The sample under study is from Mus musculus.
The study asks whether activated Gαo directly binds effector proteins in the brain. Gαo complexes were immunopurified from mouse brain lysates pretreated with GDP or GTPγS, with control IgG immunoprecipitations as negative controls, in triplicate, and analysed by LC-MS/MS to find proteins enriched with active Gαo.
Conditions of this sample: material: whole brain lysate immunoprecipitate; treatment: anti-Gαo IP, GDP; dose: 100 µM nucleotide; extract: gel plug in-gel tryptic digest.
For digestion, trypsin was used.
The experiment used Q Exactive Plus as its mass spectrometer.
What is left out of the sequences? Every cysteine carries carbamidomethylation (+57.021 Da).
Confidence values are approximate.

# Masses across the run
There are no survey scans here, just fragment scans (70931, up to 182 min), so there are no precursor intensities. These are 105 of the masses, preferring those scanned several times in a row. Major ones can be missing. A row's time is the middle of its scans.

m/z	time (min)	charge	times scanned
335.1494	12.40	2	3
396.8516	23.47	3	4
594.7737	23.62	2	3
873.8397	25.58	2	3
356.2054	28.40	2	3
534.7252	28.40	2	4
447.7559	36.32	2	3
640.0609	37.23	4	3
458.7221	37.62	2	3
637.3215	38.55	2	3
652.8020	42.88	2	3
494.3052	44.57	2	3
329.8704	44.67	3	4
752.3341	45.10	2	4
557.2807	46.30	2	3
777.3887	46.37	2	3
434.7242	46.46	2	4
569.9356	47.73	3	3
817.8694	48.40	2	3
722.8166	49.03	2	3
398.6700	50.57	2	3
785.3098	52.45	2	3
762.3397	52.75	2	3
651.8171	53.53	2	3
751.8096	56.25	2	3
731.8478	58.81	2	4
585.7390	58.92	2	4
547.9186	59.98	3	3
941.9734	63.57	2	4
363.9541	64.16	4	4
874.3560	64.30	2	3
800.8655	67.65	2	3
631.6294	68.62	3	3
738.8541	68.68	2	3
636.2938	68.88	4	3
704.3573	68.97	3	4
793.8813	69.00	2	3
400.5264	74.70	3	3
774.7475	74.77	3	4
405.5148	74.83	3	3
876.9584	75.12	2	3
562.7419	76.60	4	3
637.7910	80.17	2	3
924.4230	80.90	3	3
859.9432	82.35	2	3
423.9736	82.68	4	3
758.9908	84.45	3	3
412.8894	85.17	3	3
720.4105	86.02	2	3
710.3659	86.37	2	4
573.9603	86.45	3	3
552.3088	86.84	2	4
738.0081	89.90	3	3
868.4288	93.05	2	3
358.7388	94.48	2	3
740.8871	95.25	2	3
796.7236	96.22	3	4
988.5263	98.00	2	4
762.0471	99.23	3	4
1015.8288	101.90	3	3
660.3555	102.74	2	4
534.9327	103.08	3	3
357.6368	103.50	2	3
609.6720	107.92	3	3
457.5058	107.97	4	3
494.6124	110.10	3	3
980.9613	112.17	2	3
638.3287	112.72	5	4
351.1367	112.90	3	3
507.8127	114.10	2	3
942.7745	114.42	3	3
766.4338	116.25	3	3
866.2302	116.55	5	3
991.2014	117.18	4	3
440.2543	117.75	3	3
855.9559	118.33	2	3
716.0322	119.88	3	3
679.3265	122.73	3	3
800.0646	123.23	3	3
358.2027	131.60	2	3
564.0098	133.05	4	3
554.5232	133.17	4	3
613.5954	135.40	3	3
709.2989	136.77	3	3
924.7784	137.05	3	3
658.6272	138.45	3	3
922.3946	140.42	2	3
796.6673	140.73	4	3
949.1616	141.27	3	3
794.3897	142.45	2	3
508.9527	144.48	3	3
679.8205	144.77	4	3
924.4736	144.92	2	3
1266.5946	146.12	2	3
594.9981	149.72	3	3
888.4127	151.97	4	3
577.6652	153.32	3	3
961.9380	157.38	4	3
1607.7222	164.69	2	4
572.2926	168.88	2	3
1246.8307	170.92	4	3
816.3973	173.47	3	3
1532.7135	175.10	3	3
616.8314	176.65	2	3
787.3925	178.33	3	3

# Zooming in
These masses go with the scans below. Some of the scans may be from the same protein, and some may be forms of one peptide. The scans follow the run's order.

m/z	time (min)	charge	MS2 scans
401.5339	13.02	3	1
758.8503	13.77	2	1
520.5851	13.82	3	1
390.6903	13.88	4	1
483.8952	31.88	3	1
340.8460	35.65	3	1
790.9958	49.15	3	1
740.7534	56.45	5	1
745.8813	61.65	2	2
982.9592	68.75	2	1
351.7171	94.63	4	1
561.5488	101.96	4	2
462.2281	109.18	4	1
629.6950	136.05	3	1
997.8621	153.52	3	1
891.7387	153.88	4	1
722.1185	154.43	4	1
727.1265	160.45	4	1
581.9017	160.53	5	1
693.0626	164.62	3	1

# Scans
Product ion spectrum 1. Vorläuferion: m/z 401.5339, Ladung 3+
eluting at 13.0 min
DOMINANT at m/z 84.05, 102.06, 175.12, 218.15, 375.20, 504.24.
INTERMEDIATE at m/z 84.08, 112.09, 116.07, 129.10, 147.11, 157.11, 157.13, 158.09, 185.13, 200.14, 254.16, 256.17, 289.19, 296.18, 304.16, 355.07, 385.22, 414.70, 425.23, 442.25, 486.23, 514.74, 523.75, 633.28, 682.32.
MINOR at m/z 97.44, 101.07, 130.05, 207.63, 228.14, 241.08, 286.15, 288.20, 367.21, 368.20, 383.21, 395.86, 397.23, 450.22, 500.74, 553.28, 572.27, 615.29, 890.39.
Best candidate: RREQEEAER
Posterior probability: 99%
Alternatives: none
Annotated peaks:
mz,ion
84.05,imm. E-H2O
101.07,imm. Q
102.06,imm. E
112.09,imm. R-NH3
157.11,b2++
158.09,y1-NH3
175.12,y1
286.15,y2-H2O
296.18,b2-NH3
304.16,y2
375.20,y3
395.86,precursor-NH3+++
414.70,b6++
425.23,b3-NH3
442.25,b3
450.22,b7++
486.23,y4-H2O
504.24,y4
514.74,b8++
523.75,y8++
553.28,b4-NH3
633.28,y5
682.32,b5-NH3
890.39,y7

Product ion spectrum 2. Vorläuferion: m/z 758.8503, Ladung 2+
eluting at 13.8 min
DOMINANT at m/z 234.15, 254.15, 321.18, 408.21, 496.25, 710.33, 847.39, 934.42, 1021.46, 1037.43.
Best candidate: ASLSHSSHSSQSSSK
Posterior probability: 99%
Alternatives: none
Annotated peaks:
mz,ion
234.15,y2
254.15,b3-H2O
321.18,y3
408.21,y4
496.25,b5
710.33,y7
847.39,y8
934.42,y9
1021.46,y10

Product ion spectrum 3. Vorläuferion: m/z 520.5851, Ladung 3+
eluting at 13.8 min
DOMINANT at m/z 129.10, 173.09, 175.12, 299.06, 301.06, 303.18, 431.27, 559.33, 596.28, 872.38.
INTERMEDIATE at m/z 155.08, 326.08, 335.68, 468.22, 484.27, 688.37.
Best candidate: EAERQEEEQKQR
Posterior probability: 90%
Alternatives: none
Annotated peaks:
mz,ion
173.09,a2
175.12,y1
303.18,y2
335.68,y5-H2O++
431.27,y3
468.22,b4-H2O
559.33,y4
596.28,b5-H2O
688.37,y5
872.38,b7

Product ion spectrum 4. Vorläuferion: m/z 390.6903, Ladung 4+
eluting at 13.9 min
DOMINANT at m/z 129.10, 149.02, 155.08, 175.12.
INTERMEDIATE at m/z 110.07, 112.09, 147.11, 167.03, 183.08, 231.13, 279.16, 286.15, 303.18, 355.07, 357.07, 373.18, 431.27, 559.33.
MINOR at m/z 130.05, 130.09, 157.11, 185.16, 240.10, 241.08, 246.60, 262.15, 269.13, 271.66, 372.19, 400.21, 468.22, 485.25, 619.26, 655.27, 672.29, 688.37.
Same neutral mass as scan 3, in a different charge state and at about the same time. Recurring here: scan 3's y1, y2, y3, y4 and y5.
Best candidate: EAERQEEEQKQR
Posterior probability: 90%
Alternatives: none
Annotated peaks:
mz,ion
112.09,imm. R-NH3
157.11,y1-H2O
175.12,y1
183.08,b2-H2O
271.66,y4-NH3++
286.15,y2-NH3
303.18,y2
400.21,y6-H2O++
431.27,y3
468.22,b4-H2O
485.25,internal AERQ
559.33,y4
688.37,y5

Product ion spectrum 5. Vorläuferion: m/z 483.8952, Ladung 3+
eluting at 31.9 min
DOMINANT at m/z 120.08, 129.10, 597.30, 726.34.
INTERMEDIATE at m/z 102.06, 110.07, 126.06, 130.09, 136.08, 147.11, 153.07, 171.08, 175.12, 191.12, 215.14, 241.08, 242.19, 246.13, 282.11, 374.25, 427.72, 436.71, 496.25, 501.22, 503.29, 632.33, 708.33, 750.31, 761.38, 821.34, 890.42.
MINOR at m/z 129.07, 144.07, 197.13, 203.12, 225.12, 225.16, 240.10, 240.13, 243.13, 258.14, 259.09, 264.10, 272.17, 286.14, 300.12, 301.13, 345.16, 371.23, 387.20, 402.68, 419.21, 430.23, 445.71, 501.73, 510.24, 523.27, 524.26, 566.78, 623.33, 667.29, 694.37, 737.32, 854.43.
Best candidate: GMLQEEEEEAKR at M+1
Posterior probability: 90%
Alternatives: none
Annotated peaks:
mz,ion
102.06,imm. E
175.12,y1
374.25,y3
436.71,y7-H2O++
445.71,y7++
503.29,y4
510.24,y8++
632.33,y5
761.38,y6
890.42,y7

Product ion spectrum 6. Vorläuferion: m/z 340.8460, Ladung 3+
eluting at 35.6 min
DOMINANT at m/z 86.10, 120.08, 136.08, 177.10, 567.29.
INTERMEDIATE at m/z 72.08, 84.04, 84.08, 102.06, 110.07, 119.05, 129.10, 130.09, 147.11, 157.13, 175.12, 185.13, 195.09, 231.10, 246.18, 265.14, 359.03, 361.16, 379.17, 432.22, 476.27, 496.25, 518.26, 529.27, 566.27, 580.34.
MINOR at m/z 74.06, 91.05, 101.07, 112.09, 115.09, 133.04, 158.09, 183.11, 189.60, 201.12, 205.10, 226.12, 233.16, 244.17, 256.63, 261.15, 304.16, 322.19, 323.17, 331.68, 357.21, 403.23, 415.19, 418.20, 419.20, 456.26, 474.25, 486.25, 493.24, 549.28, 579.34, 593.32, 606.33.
Best candidate: HGPSLPQER
Posterior probability: 99%
Alternatives: none
Annotated peaks:
mz,ion
84.04,imm. E-H2O
86.10,imm. L/I
101.07,imm. Q
102.06,imm. E
110.07,imm. H
112.09,imm. R-NH3
158.09,y1-NH3
175.12,y1
195.09,b2
256.63,y4-NH3++
265.14,y4++
304.16,y2
361.16,b4-H2O
379.17,b4
415.19,y3-NH3
432.22,y3
474.25,b5-H2O
529.27,y4

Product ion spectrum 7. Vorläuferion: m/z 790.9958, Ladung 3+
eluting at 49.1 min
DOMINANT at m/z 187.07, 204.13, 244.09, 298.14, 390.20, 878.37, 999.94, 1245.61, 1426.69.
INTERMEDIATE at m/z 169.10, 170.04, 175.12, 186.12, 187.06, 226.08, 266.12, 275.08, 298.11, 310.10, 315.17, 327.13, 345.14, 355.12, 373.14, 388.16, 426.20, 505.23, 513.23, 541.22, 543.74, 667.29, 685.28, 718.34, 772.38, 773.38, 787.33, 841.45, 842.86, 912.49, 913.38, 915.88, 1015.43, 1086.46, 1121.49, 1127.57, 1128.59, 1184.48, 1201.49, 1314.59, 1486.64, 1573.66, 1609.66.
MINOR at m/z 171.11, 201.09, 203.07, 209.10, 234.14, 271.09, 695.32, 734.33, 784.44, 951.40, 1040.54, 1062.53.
Best candidate: GEGEPAEQSGDLDAHCGGVDGEGK
Posterior probability: 99%
Alternatives: none
Annotated peaks:
mz,ion
169.10,internal PA
186.12,y2-H2O
187.07,b2
201.09,internal AE
204.13,y2
209.10,internal AH
226.08,b3-H2O
244.09,b3
275.08,internal CGG
298.14,internal EPA
315.17,y3-H2O
345.14,a4
355.12,b4-H2O
373.14,b4
390.20,y4
426.20,internal PAEQ
505.23,y5
513.23,a6
541.22,b6
543.74,y11++
718.34,y8
787.33,y16++
842.86,y17-NH3++
878.37,y9
915.88,y18++
951.40,y19++
999.94,y20++
1015.43,y10
1086.46,y11
1184.48,y12-NH3
1201.49,y12
1486.64,y15
1573.66,y16

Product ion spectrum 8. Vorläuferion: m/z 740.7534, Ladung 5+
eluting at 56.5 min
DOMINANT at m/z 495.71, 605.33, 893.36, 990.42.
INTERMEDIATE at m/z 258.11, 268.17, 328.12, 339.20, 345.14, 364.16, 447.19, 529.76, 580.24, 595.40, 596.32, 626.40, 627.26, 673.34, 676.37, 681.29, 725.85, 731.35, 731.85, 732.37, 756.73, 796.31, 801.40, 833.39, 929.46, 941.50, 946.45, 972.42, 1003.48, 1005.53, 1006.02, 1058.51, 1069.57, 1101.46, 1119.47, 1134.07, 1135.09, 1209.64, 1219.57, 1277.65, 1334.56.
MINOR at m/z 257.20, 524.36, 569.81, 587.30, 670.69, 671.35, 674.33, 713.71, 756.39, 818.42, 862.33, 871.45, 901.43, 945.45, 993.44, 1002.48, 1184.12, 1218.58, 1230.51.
Best candidate: KKPGLAPSEETAPQPHAAAQQEVSQEPPDTTDGCK
Posterior probability: 99%
Alternatives: none
Annotated peaks:
mz,ion
257.20,b2
258.11,internal QE
268.17,internal PGL
339.20,internal PGLA
345.14,internal SQE
364.16,y3
447.19,y8++
495.71,y9++
524.36,b5
569.81,b11++
580.24,y5
595.40,b6
596.32,b12-H2O++
605.33,b12++
627.26,internal PPDTTD
670.69,b20+++
681.29,y6
756.39,b22+++
756.73,b22+++ M+1
796.31,y7
818.42,b24+++
893.36,y8
941.50,b19++
972.42,y9-H2O
990.42,y9
1005.53,b20++
1069.57,b21++
1101.46,y10-H2O
1119.47,y10
1134.07,b22++
1209.64,b12
1230.51,y11-NH3
1334.56,y12

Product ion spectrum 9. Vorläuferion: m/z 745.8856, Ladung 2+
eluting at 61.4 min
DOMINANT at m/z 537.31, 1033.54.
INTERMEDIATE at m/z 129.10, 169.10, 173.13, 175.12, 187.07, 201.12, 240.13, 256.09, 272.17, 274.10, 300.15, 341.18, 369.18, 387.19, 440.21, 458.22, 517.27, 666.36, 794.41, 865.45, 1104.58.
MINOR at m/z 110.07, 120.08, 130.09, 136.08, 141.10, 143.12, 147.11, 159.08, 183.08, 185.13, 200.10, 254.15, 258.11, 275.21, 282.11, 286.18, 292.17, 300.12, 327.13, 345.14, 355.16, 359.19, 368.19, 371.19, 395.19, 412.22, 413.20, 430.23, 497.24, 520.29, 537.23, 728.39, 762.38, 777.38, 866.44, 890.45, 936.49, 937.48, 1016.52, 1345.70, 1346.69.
Best candidate: DASLAPAAQEPPAPR
Posterior probability: 99%
Alternatives: none
Annotated peaks:
mz,ion
141.10,internal AP-CO
159.08,a2
169.10,internal AP
173.13,internal SL-CO
175.12,y1
185.13,internal LA
187.07,b2
200.10,internal AQ
201.12,internal SL
240.13,internal APA
256.09,b3-H2O
258.11,internal QE
272.17,y2
274.10,b3
355.16,internal QEP
359.19,a4
368.19,internal PAAQ
369.18,b4-H2O
387.19,b4
395.19,internal EPPA
430.23,a5
440.21,b5-H2O
458.22,b5
497.24,internal PAAQE
517.27,y10++
520.29,y5-NH3
537.31,y5
666.36,y6
777.38,y7-NH3
794.41,y7
865.45,y8
936.49,y9
1016.52,y10-NH3
1033.54,y10
1104.58,y11

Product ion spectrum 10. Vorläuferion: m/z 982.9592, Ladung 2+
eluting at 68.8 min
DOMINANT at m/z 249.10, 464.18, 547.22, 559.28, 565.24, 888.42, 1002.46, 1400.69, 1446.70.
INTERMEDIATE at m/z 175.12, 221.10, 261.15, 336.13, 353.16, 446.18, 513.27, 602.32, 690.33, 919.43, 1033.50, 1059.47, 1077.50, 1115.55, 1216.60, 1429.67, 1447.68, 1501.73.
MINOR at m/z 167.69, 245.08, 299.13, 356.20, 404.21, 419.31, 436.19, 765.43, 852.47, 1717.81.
Best candidate: [Gln->pyro-Glu]-QHSQTPSTLNPTMPASER
Posterior probability: 99%
Alternatives: none
Annotated peaks:
mz,ion
175.12,y1
221.10,a2
249.10,b2
336.13,b3
353.16,internal HSQ
436.19,a4
446.18,b4-H2O
464.18,b4
513.27,internal PSTLN
547.22,b5-H2O
559.28,y5
565.24,b5
690.33,y6
888.42,y8
1002.46,y9
1059.47,b10-H2O
1077.50,b10
1115.55,y10
1216.60,y11
1400.69,y13
1501.73,y14

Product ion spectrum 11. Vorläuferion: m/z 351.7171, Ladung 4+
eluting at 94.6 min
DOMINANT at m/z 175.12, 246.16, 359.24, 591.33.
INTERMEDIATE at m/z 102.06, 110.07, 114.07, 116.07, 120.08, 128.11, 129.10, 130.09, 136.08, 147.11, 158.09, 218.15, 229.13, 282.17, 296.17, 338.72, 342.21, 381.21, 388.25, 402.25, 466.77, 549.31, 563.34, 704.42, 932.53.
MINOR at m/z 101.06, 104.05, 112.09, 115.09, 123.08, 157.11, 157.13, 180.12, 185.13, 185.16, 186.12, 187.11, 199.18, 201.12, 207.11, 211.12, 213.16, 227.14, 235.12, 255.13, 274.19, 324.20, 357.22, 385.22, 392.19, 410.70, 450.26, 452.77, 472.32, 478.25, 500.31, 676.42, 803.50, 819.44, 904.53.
Best candidate: LSRPHLVELLAR
Posterior probability: 99%
Alternatives: none
Annotated peaks:
mz,ion
102.06,imm. E
110.07,imm. H
112.09,imm. R-NH3
157.11,y1-H2O
157.13,internal LA-CO
158.09,y1-NH3
175.12,y1
180.12,y3++
185.13,internal LA
185.16,internal LV-CO
201.12,b2
213.16,internal LV
229.13,y2-NH3
235.12,internal PH
246.16,y2
296.17,b5++
342.21,y6-NH3++
357.22,b3
359.24,y3
402.25,b7++
466.77,b8++
472.32,y4
478.25,internal SRPH
563.34,a5
591.33,b5
676.42,a6
704.42,b6
904.53,a8
932.53,b8

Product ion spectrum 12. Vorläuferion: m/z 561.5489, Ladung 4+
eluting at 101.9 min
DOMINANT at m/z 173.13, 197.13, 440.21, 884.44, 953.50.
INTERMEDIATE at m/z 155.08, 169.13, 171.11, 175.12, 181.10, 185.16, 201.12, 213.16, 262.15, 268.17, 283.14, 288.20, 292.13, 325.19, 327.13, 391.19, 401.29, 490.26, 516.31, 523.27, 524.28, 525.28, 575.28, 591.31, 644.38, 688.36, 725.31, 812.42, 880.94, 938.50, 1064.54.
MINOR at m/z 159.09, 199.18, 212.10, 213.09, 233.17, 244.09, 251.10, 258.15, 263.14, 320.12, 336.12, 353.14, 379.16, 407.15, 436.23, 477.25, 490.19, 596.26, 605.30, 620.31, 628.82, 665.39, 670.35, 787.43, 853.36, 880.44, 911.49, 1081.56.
Best candidate: SLLGLSEEKRPMDVPTVESR
Posterior probability: 90%
Alternatives: none
Annotated peaks:
mz,ion
173.13,a2
175.12,y1
201.12,b2
258.15,internal GLS
262.15,y2
391.19,y3
490.26,y4
591.31,y5
670.35,y6-H2O
688.36,y6
787.43,y7
880.44,y15++
880.94,y15++ M+1
884.44,y8-H2O

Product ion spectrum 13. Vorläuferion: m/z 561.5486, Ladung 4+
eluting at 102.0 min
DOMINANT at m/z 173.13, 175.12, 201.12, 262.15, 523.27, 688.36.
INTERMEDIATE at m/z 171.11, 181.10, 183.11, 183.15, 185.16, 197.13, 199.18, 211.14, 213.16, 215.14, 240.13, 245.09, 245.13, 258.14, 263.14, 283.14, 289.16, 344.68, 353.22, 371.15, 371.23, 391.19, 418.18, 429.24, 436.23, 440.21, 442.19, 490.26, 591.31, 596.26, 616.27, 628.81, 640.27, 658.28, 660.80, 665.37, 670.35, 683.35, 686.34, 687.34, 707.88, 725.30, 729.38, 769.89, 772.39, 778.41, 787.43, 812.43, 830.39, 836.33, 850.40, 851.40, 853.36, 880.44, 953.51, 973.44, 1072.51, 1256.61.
Same precursor as scan 12 and at about the same time. Recurring here: scan 12's y1, y2, y3, y4, y5, y6, y7 and y15++.
Best candidate: SLLGLSEEKRPMDVPTVESR
Posterior probability: 99%
Alternatives: none
Annotated peaks:
mz,ion
171.11,internal LG
173.13,a2
175.12,y1
183.11,b2-H2O
197.13,internal VP
201.12,b2
240.13,internal EK-H2O
245.13,y2-NH3
258.14,internal EK
262.15,y2
344.68,y6++
353.22,b4-H2O
371.23,b4
391.19,y3
490.26,y4
591.31,y5
670.35,y6-H2O
688.36,y6
707.88,y12++
772.39,y13++
778.41,b14++
787.43,y7
880.44,y15++

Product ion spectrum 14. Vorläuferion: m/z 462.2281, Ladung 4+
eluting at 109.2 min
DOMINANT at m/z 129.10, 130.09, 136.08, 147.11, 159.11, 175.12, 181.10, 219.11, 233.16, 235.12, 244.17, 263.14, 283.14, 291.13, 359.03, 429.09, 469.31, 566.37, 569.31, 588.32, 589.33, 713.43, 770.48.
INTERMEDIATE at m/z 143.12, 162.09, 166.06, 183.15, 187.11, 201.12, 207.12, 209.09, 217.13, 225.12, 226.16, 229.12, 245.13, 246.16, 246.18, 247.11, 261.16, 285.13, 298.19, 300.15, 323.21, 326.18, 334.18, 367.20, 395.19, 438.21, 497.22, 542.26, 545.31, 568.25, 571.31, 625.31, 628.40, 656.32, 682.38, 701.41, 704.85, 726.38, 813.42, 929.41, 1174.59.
Best candidate: [Delta:H(2)C(2)]-TYFPHFDVSHGSAQVK
Posterior probability: 85%
Alternatives: none
Annotated peaks:
mz,ion
129.10,y1-H2O
130.09,y1-NH3
136.08,imm. Y
147.11,y1
246.18,y2
263.14,a2
291.13,b2
438.21,b3
589.33,y6
656.32,y12++
704.85,y13++
726.38,y7
813.42,y8
1174.59,y11

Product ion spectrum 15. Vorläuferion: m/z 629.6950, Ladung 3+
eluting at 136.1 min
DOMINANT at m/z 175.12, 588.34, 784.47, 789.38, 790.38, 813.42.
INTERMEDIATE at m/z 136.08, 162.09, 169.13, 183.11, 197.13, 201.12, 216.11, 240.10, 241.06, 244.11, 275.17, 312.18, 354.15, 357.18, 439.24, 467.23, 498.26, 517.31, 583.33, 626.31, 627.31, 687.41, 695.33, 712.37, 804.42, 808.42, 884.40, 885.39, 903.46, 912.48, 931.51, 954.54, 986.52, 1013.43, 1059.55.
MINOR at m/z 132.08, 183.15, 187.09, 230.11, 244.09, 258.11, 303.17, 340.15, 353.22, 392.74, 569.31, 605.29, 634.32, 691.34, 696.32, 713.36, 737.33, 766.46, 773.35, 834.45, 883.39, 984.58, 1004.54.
Best candidate: DKAGYVGLVTVPVATLAGR
Posterior probability: 99%
Alternatives: none
Annotated peaks:
mz,ion
136.08,imm. Y
175.12,y1
303.17,y3
392.74,y8++
517.31,y5
588.34,y6
634.32,b6
687.41,y7
691.34,b7
766.46,y8-H2O
784.47,y8
804.42,b8
984.58,y10
986.52,b10-H2O
1004.54,b10

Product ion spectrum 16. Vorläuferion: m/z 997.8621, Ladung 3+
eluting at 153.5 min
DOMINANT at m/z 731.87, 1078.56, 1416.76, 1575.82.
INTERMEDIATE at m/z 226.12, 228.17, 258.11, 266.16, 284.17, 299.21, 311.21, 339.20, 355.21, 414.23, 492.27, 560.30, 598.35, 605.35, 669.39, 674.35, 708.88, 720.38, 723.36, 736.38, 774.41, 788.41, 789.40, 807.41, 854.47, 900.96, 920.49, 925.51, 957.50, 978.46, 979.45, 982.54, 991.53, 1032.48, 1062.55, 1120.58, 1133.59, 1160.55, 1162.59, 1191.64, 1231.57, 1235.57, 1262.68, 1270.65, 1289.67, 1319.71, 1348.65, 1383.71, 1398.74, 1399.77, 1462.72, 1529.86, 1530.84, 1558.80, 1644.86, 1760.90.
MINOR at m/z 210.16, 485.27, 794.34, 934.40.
Best candidate: KVADALANAAGHLDDLPGALSALSDLHAHK
Posterior probability: 99%
Alternatives: none
Annotated peaks:
mz,ion
210.16,b2-H2O
226.12,internal PGA
228.17,b2
258.11,internal ADA
266.16,y2-H2O
284.17,y2
299.21,b3
339.20,internal LPGA
355.21,y3
414.23,b4
485.27,b5
492.27,y4
560.30,b12++
598.35,b6
605.35,y5
669.39,b7
674.35,b14++
708.88,y14++
720.38,y6
723.36,b15-NH3++
731.87,b15++
788.41,b16++
789.40,y7-H2O
807.41,y7
854.47,b9
900.96,b19++
920.49,y8
925.51,b10
957.50,b20++
982.54,b11
991.53,y9
1078.56,y10
1191.64,y11
1262.68,y12
1289.67,y26++
1319.71,y13
1398.74,y14-H2O
1416.76,y14
1462.72,b15
1529.86,y15
1558.80,b16-NH3
1575.82,b16
1644.86,y16

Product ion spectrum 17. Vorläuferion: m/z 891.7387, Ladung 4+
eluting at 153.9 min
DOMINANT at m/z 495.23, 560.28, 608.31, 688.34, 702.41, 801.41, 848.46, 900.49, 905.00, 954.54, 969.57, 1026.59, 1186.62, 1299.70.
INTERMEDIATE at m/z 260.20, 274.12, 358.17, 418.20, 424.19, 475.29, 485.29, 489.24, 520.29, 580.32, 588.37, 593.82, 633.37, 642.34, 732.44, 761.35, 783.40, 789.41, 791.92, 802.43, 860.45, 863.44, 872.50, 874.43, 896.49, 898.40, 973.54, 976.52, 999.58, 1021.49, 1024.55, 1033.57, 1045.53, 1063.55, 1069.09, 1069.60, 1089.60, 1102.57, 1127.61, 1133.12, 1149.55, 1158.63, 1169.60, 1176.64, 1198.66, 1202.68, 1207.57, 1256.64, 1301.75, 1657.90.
Best candidate: GAASHALPSALSIPHTAILVTGAQLCGPAVNLSQIK
Posterior probability: 99%
Alternatives: none
Annotated peaks:
mz,ion
260.20,y2
274.12,internal LC
358.17,internal TGAQ
424.19,b5
475.29,y4
485.29,y9++
495.23,b6
520.29,internal PHTAI
580.32,a7
588.37,y5
593.82,y11++
608.31,b7
633.37,internal PHTAIL
702.41,y6
791.92,b17++
848.46,b18++
863.44,b10
905.00,b19++
954.54,b20++
969.57,y9
976.52,b11
1026.59,y10
1033.57,b22++
1063.55,b12
1069.09,b23++
1069.60,b23++ M+1
1133.12,b24++
1158.63,b13-H2O
1169.60,y11-NH3
1176.64,b13
1186.62,y11
1299.70,y12

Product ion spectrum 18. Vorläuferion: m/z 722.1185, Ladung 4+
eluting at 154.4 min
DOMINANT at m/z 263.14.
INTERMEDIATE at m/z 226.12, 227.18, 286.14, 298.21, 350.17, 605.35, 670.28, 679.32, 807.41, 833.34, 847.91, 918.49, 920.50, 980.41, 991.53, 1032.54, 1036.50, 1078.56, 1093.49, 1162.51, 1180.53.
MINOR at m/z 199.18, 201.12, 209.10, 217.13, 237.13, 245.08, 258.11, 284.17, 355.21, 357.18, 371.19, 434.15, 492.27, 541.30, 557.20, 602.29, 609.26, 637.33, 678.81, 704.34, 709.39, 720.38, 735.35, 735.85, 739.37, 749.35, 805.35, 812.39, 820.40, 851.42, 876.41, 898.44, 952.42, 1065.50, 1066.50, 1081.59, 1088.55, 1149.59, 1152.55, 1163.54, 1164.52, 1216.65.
Compared with scan 16, the neutral mass is about 106.12 Da lighter. The peaks in common include scan 16's y3, y4, y5, y6, y7, y8, y9 and y10. Moved by the same mass, divided by the ion's charge: scan 16's b15++ to 678.81 (b14++ here), b16++ to 735.35 (b15++ here), b19++ to 847.91 (b18++ here).
Best candidate: VADALANAAGHLDDLPGALSALSDLHAHK with a sodium ion in place of a proton (+21.982 Da); the site is not settled
Posterior probability: 90%
Alternatives: none
Annotated peaks:
mz,ion
226.12,internal PGA
258.11,internal ADA
284.17,y2
286.14,b3
355.21,y3
357.18,b4
371.19,internal ADAL
492.27,y4
541.30,b6
605.35,y5
637.33,b7-H2O
678.81,b14++
679.32,b14++ M+1
720.38,y6
735.35,b15++
735.85,b15++ M+1
807.41,y7
812.39,b17++
847.91,b18++
920.50,y8
991.53,y9
1036.50,y20-NH3++
1078.56,y10

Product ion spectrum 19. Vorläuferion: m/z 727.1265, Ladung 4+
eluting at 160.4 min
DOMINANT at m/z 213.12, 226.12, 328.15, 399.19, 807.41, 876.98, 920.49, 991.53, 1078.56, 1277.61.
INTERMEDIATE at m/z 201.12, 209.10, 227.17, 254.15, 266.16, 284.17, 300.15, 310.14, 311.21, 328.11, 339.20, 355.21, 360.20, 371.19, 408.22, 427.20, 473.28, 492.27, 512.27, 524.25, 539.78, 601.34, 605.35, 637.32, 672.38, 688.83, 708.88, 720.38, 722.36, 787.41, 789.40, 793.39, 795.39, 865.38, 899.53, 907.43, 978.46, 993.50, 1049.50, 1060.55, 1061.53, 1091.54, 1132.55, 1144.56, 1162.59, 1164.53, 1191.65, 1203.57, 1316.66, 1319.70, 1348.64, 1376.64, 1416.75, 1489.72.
Relative to scan 18, the neutral mass is about 20.03 Da heavier. The peaks in common include that scan's y3, y4, y5, y6, y7, y8, y9 and y10. Shifted by that mass, divided by the ion's charge: that scan's b14++ to 688.83.
Best candidate: [Acetyl]-VADALANAAGHLDDLPGALSALSDLHAHK
Posterior probability: 85%
Alternatives: none
Annotated peaks:
mz,ion
201.12,internal LS
209.10,internal HA
213.12,b2
226.12,internal PGA
266.16,y2-H2O
284.17,y2
300.15,a3
310.14,b3-H2O
328.15,b3
339.20,internal LPGA
355.21,y3
371.19,a4
399.19,b4
492.27,y4
512.27,b5
539.78,y10++
605.35,y5
688.83,b14++
708.88,y14++
720.38,y6
789.40,y7-H2O
807.41,y7
920.49,y8
991.53,y9
993.50,b21++
1060.55,y10-H2O
1061.53,y10-NH3
1078.56,y10
1191.65,y11
1319.70,y13
1348.64,a14
1376.64,b14
1416.75,y14
1489.72,b15

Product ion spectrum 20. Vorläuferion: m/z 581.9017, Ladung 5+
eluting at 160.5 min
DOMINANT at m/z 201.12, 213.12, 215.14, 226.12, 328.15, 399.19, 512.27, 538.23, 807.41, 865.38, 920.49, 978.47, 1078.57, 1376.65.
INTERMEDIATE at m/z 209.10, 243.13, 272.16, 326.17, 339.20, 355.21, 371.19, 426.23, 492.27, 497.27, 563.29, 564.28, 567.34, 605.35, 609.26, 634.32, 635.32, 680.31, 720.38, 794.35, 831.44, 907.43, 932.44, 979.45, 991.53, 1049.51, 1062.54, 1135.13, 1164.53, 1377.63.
Best candidate: [Acetyl]-VADALANAAGHLDDLPGALSALSDLHAHK
Posterior probability: 40%
Alternatives: none
Annotated peaks:
mz,ion
201.12,internal LS
209.10,internal HA
213.12,b2
226.12,internal PGA
272.16,internal ALS
326.17,internal DLP
328.15,b3
339.20,internal LPGA
355.21,y3
371.19,a4
399.19,b4
492.27,y4
497.27,internal PGALSA
512.27,b5
605.35,y5
680.31,b14-NH3++
720.38,y6
807.41,y7
920.49,y8
991.53,y9
1078.57,y10
1376.65,b14

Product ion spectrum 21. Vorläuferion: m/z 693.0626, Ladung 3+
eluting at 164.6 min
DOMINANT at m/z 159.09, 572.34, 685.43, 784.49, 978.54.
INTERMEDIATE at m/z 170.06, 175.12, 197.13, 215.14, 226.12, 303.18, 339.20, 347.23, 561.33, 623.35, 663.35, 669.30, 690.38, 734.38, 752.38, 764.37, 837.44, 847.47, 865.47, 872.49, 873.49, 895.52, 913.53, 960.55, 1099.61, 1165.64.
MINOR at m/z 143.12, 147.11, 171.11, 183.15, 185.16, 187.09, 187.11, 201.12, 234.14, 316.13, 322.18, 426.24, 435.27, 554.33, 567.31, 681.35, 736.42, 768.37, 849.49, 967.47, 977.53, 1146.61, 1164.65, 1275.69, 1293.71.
Best candidate: ELSTLHALLWEVLPQLSK
Posterior probability: 99%
Alternatives: none
Annotated peaks:
mz,ion
147.11,y1
159.09,imm. W
201.12,internal LS
215.14,a2
226.12,internal PQ
234.14,y2
316.13,internal WE
339.20,internal LPQ
347.23,y3
426.24,internal PQLS
435.27,internal LHAL
554.33,y5-H2O
572.34,y5
663.35,b6-H2O
681.35,b6
685.43,y6
734.38,b7-H2O
784.49,y7
847.47,b8-H2O
865.47,b8
895.52,y8-H2O
913.53,y8
960.55,b9-H2O
1099.61,y9
1146.61,b10-H2O
1164.65,b10

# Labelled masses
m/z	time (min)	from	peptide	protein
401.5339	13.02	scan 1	RREQEEAER	Cracd
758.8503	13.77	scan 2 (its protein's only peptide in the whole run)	ASLSHSSHSSQSSSK	Kcnma1 (rests on one peptide)
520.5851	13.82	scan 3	EAERQEEEQKQR	Cracd
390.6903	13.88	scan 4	EAERQEEEQKQR	Cracd
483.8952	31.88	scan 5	GMLQEEEEEAKR at M+1	Cracd
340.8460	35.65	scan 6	HGPSLPQER	Cracd
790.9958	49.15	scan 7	GEGEPAEQSGDLDAHCGGVDGEGK	Cracd
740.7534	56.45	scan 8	KKPGLAPSEETAPQPHAAAQQEVSQEPPDTTDGCK	Cracd
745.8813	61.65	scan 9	DASLAPAAQEPPAPR	Cracd
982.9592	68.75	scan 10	[Gln->pyro-Glu]-QHSQTPSTLNPTMPASER	Syngap1
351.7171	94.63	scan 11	LSRPHLVELLAR	Cracd
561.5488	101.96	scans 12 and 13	SLLGLSEEKRPMDVPTVESR	Cracd
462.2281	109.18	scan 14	[Delta:H(2)C(2)]-TYFPHFDVSHGSAQVK	Hba (or a close relative)
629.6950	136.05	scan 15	DKAGYVGLVTVPVATLAGR	Syngap1
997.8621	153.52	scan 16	KVADALANAAGHLDDLPGALSALSDLHAHK	a variant or close relative of Hba
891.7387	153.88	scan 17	GAASHALPSALSIPHTAILVTGAQLCGPAVNLSQIK	Cracd
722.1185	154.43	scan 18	VADALANAAGHLDDLPGALSALSDLHAHK with a sodium ion in place of a proton (+21.982 Da) (unlocalised)	a variant or close relative of Hba
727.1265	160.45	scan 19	[Acetyl]-VADALANAAGHLDDLPGALSALSDLHAHK	a variant or close relative of Hba
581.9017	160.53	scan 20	[Acetyl]-VADALANAAGHLDDLPGALSALSDLHAHK (only a guess)	a variant or close relative of Hba, if the peptide is right
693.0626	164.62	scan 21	ELSTLHALLWEVLPQLSK	Syngap1

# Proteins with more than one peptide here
- Scans 1, 3, 4, 5, 6, 7, 8, 9, 11, 12, 13 and 17: 10 peptides of Capping protein-inhibiting regulator of actin dynamics (Cracd, Q5PR69). These scans cover residues 336-344, 353-364, 462-473, 541-564, 643-693, 699-718, 818-852, 963-971 and 1042-1053 of its 1291 residues.
- Scans 10, 15 and 21: 3 peptides of Ras/Rap GTPase-activating protein SynGAP (Syngap1, F6SEU4). These scans cover residues 338-356, 688-705 and 1133-1150 of its 1340 residues.
- Scans 14, 16, 18 and 19: 3 peptides of Hemoglobin subunit alpha (Hba, P01942) or of its close relatives. Scan 20 may belong here too.